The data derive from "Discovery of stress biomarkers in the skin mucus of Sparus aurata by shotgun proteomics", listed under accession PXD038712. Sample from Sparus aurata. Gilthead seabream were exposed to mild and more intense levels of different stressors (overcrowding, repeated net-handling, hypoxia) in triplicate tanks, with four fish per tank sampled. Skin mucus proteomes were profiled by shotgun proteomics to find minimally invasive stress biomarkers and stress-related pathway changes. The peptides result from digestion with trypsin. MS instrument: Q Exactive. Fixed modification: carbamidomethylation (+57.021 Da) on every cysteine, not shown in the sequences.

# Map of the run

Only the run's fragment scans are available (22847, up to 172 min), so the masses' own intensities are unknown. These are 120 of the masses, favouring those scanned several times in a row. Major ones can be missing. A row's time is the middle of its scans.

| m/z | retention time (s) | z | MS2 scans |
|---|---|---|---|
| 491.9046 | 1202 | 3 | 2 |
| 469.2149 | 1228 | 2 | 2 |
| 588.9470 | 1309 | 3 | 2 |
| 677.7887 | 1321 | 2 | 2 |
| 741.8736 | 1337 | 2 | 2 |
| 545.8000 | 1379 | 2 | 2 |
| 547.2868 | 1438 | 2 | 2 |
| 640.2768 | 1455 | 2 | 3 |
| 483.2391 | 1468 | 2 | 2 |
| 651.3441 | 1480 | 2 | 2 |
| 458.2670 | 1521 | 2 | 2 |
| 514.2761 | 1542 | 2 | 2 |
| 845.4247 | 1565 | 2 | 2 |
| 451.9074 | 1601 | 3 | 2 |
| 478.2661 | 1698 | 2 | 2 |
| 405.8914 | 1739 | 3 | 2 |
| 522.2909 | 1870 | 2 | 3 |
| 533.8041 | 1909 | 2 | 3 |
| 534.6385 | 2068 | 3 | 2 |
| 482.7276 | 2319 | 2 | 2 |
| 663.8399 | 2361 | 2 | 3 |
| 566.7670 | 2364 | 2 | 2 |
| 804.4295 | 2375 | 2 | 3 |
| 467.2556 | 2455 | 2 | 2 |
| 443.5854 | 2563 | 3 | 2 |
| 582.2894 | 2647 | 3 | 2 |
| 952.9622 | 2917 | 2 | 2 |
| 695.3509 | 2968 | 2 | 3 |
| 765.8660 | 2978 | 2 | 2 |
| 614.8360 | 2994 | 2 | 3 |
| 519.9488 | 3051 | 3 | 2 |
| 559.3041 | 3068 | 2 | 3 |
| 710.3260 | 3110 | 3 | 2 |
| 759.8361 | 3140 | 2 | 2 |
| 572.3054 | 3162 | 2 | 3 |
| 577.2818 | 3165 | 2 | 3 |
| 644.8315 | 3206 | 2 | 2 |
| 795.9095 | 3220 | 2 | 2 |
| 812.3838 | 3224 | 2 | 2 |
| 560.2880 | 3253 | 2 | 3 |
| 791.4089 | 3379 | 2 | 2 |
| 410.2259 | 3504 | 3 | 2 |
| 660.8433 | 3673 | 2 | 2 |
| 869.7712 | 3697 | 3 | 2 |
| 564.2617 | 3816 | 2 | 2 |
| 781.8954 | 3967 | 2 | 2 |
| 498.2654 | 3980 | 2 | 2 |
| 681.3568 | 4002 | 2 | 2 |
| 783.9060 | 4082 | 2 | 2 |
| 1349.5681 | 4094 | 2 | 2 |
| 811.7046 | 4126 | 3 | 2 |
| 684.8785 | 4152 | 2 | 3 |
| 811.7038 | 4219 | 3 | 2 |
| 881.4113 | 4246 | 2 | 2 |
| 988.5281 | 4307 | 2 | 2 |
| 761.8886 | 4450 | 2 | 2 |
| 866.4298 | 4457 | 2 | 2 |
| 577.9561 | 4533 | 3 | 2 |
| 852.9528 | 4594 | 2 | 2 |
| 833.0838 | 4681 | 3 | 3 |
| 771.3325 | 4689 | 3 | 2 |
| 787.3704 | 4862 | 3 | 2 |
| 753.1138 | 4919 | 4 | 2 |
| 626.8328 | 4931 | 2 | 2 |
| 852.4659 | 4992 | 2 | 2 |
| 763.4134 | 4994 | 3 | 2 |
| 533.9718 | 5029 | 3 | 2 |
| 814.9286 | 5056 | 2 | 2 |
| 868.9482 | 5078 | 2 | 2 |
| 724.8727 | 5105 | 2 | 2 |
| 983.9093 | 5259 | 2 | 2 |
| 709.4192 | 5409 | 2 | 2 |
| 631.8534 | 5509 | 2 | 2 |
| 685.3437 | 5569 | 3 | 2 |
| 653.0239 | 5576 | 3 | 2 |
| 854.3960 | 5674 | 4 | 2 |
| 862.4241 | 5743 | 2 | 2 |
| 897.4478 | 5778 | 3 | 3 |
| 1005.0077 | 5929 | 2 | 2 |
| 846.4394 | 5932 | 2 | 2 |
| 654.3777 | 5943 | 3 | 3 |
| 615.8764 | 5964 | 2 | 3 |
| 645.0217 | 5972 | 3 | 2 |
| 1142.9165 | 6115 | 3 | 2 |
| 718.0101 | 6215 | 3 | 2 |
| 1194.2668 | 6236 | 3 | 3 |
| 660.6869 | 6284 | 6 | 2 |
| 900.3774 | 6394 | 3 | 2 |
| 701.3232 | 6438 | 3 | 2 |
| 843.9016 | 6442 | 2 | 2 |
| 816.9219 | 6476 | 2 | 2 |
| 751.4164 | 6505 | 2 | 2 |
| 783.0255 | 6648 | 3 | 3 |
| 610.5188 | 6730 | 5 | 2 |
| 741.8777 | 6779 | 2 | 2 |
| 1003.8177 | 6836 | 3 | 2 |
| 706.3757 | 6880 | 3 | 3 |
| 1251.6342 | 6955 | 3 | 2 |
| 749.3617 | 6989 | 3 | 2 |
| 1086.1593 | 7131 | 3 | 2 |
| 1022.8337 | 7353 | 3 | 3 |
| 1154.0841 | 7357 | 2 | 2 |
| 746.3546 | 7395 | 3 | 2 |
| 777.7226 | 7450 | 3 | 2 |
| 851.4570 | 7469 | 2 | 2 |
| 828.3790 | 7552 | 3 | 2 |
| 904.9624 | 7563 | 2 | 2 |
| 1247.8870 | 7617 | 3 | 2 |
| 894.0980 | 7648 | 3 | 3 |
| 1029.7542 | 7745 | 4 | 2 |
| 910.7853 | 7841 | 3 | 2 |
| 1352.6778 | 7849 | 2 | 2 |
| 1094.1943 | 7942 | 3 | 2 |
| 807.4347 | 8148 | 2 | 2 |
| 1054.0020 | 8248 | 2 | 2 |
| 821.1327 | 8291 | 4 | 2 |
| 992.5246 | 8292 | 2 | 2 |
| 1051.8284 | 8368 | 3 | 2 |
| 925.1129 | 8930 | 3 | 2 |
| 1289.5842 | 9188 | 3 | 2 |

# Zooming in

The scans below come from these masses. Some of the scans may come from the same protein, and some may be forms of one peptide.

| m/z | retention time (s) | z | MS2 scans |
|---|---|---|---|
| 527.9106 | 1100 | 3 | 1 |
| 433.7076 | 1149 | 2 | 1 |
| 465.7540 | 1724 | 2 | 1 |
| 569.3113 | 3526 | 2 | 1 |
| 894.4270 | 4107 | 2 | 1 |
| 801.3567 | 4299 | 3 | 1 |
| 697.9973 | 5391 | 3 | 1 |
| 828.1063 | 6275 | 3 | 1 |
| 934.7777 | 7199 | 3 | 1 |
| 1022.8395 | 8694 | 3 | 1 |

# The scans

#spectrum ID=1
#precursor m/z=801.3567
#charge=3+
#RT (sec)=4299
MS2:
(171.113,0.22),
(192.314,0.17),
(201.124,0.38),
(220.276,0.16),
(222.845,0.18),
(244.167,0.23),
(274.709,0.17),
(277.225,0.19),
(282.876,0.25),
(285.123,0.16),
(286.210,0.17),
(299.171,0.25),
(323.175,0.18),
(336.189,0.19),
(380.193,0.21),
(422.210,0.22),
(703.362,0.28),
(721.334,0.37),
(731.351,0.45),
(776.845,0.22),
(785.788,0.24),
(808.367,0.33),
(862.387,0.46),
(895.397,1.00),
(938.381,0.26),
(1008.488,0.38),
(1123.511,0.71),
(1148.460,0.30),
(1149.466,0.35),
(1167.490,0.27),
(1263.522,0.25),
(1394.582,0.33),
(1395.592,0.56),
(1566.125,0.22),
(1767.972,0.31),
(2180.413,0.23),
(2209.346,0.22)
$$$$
Putative peptide: ALDRGSMMGCSIDISSSAESEAK
Posterior probability: 0.90
Protein: Calpain 9 (CAPN9, A0A671TLG5)
Interpreted peaks: 721.334 = y7, 808.367 = y8, 895.397 = y9, 1008.488 = y10, 1123.511 = y11, 731.351 = b7, 862.387 = b8, 1394.582 = b13, 201.124 = y2-NH3, 1148.460 = b11-H2O, 1149.466 = b11-H2O isotope

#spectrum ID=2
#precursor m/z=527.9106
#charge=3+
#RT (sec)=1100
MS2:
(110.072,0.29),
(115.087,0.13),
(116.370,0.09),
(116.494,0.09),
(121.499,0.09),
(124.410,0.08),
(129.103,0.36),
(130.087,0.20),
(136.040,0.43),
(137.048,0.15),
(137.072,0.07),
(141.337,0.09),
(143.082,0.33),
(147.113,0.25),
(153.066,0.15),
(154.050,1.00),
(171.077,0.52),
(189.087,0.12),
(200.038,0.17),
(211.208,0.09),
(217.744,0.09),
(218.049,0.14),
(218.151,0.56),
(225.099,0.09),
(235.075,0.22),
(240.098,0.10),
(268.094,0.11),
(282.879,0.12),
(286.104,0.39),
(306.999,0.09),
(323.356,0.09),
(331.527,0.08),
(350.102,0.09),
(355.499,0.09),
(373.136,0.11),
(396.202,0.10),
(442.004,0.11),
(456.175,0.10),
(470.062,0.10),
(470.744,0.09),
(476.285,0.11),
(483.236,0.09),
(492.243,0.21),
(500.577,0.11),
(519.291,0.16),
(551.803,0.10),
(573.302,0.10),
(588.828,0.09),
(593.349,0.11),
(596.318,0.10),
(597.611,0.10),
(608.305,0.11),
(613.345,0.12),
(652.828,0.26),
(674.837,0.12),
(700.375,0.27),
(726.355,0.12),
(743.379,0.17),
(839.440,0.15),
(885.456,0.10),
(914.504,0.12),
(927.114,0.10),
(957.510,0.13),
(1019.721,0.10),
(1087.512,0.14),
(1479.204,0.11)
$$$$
Putative peptide: unknown

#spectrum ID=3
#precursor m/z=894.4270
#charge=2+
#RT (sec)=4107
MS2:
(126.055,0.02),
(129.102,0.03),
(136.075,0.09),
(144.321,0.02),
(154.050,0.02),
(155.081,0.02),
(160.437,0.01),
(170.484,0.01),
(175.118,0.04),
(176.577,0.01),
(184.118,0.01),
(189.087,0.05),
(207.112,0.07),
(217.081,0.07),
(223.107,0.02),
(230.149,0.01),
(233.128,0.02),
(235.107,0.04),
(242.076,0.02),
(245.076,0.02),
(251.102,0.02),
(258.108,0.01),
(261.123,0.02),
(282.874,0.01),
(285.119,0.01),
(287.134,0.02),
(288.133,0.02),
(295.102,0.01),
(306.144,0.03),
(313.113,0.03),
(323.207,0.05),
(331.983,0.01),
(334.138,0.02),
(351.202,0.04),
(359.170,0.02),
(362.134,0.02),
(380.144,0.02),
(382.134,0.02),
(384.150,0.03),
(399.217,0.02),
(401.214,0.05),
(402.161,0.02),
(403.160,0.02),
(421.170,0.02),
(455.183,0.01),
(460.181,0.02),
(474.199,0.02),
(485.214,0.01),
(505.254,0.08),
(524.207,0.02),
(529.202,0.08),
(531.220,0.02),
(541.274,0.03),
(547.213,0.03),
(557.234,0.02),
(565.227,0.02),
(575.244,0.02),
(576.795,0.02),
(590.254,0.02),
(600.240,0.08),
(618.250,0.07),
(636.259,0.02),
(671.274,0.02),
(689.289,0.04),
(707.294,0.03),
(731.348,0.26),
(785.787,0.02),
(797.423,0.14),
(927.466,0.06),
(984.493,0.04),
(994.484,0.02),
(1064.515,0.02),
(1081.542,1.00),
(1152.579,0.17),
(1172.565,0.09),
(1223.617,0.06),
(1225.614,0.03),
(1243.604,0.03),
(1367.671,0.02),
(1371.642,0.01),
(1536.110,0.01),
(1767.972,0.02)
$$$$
Putative peptide: SFAN(+0.98)GSAAPGPVPEGCIR
Posterior probability: 0.99
Protein: Glutathione S-transferase omega (GSTO1, A0A671WJM6)
Interpreted peaks: 175.118 = y1, 505.254 = y4, 731.348 = y6, 927.466 = y8, 984.493 = y9, 1081.542 = y10, 541.274 = y10++, 1152.579 = y11, 576.795 = y11++, 1223.617 = y12, 1367.671 = y14, 235.107 = b2, 306.144 = b3, 421.170 = b4, 565.227 = b6, 636.259 = b7, 707.294 = b8, 1064.515 = y10-NH3, 288.133 = b3-H2O, 403.160 = b4-H2O, 460.181 = b5-H2O, 547.213 = b6-H2O, 618.250 = b7-H2O, 689.289 = b8-H2O, 207.112 = a2, 155.081 = PG internal, 287.134 = GSAA internal, 334.138 = FAN(+0.98) internal, 351.202 = PGPV internal, 557.234 = PEGCI internal

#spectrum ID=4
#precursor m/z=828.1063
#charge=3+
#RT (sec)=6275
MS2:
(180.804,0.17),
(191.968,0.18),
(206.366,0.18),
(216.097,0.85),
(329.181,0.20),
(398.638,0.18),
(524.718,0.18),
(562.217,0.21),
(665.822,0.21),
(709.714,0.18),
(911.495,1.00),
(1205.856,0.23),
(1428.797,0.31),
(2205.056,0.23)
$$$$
Putative peptide: SQIITPSSLSTIDLDPPAVEDRK
Posterior probability: 0.60
Protein: Osteoclast-stimulating factor 1 (sh3kbp1, A0A671XDA1), if the peptide is right
Interpreted peaks: 911.495 = y8, 216.097 = b2, 329.181 = b3

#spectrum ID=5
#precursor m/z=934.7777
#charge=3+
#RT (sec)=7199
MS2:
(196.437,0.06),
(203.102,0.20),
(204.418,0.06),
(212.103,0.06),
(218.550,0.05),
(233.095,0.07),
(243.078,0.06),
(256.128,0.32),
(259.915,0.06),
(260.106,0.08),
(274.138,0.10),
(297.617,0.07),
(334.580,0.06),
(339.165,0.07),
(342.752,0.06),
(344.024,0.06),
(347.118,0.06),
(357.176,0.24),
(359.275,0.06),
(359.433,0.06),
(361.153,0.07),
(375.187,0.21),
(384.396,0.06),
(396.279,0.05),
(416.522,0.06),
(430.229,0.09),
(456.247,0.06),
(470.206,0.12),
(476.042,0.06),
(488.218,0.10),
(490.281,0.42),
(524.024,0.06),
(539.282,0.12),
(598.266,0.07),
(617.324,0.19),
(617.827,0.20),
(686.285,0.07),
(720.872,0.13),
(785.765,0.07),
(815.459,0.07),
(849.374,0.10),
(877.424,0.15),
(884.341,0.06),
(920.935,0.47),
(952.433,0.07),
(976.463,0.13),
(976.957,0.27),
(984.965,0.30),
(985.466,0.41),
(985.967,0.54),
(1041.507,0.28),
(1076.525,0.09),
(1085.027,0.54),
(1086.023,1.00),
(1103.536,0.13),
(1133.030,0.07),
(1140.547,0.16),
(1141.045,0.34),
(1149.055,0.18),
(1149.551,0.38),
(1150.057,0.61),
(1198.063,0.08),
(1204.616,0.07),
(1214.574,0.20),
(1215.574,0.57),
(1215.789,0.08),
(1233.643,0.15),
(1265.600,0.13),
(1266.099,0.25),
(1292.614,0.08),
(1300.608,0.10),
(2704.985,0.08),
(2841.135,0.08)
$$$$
Putative peptide: TTATMQSIQSQYNDIVMERDALMR
Posterior probability: 0.40
Interpreted peaks: 490.281 = y4, 1233.643 = y10, 617.324 = y10++, 877.424 = y14++, 920.935 = y15++, 984.965 = y16++, 1041.507 = y17++, 1085.027 = y18++, 1149.055 = y19++, 1214.574 = y20++, 1300.608 = y22++, 203.102 = b2, 274.138 = b3, 375.187 = b4, 1103.536 = y9-NH3, 976.463 = y16-NH3++, 1140.547 = y19-NH3++, 256.128 = b3-H2O, 357.176 = b4-H2O, 488.218 = b5-H2O, 361.153 = TMQ internal, 617.827 = y10++ isotope, 976.957 = y16-NH3++ isotope, 985.466 = y16++ isotope, 985.967 = y16++ 2nd isotope, 1141.045 = y19-NH3++ isotope, 1149.551 = y19++ isotope, 1150.057 = y19++ 2nd isotope

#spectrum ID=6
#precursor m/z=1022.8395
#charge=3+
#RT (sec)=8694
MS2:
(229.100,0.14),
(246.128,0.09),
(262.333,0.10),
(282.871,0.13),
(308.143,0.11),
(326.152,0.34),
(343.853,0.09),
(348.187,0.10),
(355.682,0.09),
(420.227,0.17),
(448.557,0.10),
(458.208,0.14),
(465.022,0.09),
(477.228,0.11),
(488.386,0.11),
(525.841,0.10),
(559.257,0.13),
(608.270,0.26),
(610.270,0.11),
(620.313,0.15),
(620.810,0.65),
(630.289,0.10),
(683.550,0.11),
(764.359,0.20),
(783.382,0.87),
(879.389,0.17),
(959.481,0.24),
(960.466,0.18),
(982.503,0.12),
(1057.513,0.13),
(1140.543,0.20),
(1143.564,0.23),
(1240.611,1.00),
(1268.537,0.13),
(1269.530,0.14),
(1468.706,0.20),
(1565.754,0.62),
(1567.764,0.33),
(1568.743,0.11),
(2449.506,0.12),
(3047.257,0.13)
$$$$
Putative peptide: WAPMTQTAGLTVLMPPMPPSPANAWCLK
Posterior probability: 0.90
Protein: Alpha-L-fucosidase (FUCA1, A0A671U1Y4)
Interpreted peaks: 420.227 = y3, 959.481 = y8, 1143.564 = y10, 1240.611 = y11, 620.810 = y11++, 1468.706 = y13, 1565.754 = y14, 783.382 = y14++, 1057.513 = b10, 1140.543 = b11-H2O, 229.100 = PM internal, 326.152 = MPP internal, 458.208 = PMTQ internal, 559.257 = PMTQT internal, 630.289 = PMTQTA internal
Probably co-isolated: GMLENPTEAINDLSYFDCIDGVMENSK (3+, m/z 1021.45): 348.187 = y3, 477.228 = y4, 608.270 = y5, 764.359 = y7, 879.389 = y8

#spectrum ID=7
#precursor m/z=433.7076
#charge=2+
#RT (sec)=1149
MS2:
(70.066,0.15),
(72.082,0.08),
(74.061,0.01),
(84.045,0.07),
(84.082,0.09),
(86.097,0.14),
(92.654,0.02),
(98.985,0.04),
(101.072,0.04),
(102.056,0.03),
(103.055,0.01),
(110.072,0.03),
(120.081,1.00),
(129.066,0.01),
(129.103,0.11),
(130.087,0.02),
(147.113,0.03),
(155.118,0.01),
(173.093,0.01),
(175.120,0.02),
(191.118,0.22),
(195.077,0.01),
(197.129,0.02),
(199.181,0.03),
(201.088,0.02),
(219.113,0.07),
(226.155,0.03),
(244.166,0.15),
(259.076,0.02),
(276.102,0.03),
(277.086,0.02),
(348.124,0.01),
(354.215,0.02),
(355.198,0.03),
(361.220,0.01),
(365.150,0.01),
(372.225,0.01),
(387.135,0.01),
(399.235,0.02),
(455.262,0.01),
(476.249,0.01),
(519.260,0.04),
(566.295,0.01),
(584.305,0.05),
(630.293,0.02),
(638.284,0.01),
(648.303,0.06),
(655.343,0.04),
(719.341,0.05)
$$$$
Putative peptide: FAEM(+15.99)QPK
Posterior probability: 0.99
Protein: Eukaryotic translation elongation factor 1 gamma (EEF1G, A0A671VRJ6)
Interpreted peaks: 147.113 = y1, 244.166 = y2, 372.225 = y3, 519.260 = y4, 648.303 = y5, 719.341 = y6, 219.113 = b2, 129.103 = y1-H2O, 130.087 = y1-NH3, 226.155 = y2-H2O, 354.215 = y3-H2O, 355.198 = y3-NH3, 455.262 = y4-CH4SO, 584.305 = y5-CH4SO, 630.293 = y5-H2O, 655.343 = y6-CH4SO, 191.118 = a2, 173.093 = AE-CO internal, 201.088 = AE internal, 259.076 = EM(+15.99)-H2O internal, 276.102 = M(+15.99)Q internal, 277.086 = EM(+15.99) internal, 348.124 = AEM(+15.99) internal, 70.066 = P immonium, 84.045 = E-H2O immonium, 84.082 = K-NH3 immonium, 101.072 = Q immonium, 102.056 = E immonium, 120.081 = F immonium

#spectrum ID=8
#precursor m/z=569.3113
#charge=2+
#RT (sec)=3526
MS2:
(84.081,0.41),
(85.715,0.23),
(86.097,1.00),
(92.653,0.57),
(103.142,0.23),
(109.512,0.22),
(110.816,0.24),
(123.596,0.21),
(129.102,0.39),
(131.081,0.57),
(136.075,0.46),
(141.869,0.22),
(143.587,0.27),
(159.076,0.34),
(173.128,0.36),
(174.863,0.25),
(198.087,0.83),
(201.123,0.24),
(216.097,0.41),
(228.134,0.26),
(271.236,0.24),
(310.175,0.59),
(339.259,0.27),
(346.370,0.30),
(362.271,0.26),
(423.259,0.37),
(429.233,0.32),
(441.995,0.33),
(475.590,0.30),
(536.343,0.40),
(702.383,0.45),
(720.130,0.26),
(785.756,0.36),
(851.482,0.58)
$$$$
Putative peptide: ASGASDIILYK
Posterior probability: 0.99
Protein: Elongation factor 1-beta (FARSB, A0A671XBF5)
Interpreted peaks: 310.175 = y2, 423.259 = y3, 536.343 = y4, 851.482 = y7, 159.076 = b2, 216.097 = b3, 129.102 = y1-H2O, 198.087 = b3-H2O, 131.081 = a2, 429.233 = SDII internal, 84.081 = K-NH3 immonium, 86.097 = L/I immonium, 136.075 = Y immonium

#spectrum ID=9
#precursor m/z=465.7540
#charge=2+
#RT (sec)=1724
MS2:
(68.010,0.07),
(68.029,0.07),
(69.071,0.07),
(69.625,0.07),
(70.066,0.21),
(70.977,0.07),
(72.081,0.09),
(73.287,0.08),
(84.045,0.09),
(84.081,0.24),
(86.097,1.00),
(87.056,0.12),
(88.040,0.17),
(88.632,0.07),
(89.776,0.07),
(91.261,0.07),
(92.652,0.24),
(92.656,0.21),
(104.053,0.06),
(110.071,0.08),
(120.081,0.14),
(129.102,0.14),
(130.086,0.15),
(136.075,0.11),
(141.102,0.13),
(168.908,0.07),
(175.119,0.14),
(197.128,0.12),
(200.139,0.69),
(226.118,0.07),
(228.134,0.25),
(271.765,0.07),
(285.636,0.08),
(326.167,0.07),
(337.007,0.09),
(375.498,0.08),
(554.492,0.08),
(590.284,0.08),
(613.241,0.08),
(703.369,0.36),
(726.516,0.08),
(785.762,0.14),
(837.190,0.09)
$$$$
Putative peptide: no peptide assigned

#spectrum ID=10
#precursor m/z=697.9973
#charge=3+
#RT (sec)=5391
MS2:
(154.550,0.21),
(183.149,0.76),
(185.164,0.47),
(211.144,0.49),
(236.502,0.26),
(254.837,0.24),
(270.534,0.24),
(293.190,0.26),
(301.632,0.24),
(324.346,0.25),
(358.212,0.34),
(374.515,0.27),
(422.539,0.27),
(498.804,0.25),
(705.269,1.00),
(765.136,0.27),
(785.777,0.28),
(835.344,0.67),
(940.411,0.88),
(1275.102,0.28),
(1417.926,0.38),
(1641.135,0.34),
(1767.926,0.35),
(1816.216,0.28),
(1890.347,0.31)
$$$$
Putative peptide: VIPLFLPQCEECDRCR
Posterior probability: 0.60
Protein: Alcohol dehydrogenase 5-like (LOC115569221, A0A671YHK2), if the peptide is right
Interpreted peaks: 705.269 = y10++, 835.344 = y12++, 940.411 = y14++, 185.164 = a2, 358.212 = PLF internal

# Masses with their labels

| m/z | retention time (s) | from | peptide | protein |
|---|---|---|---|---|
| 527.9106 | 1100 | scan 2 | unlabelled | - |
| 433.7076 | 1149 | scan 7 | FAEM(+15.99)QPK | EEF1G |
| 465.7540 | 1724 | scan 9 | unlabelled | - |
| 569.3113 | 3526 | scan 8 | ASGASDIILYK | FARSB |
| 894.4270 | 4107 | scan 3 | SFAN(+0.98)GSAAPGPVPEGCIR | GSTO1 |
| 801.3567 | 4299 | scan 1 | ALDRGSMMGCSIDISSSAESEAK | CAPN9 |
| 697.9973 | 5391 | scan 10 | VIPLFLPQCEECDRCR (uncertain) | Alcohol dehydrogenase 5-like (A0A671YHK2), if the peptide is right |
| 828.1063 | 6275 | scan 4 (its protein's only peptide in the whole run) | SQIITPSSLSTIDLDPPAVEDRK (uncertain) | sh3kbp1, if the peptide is right (rests on one peptide) |
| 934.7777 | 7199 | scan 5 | TTATMQSIQSQYNDIVMERDALMR (only a guess) | - |
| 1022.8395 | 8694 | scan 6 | WAPMTQTAGLTVLMPPMPPSPANAWCLK | FUCA1 |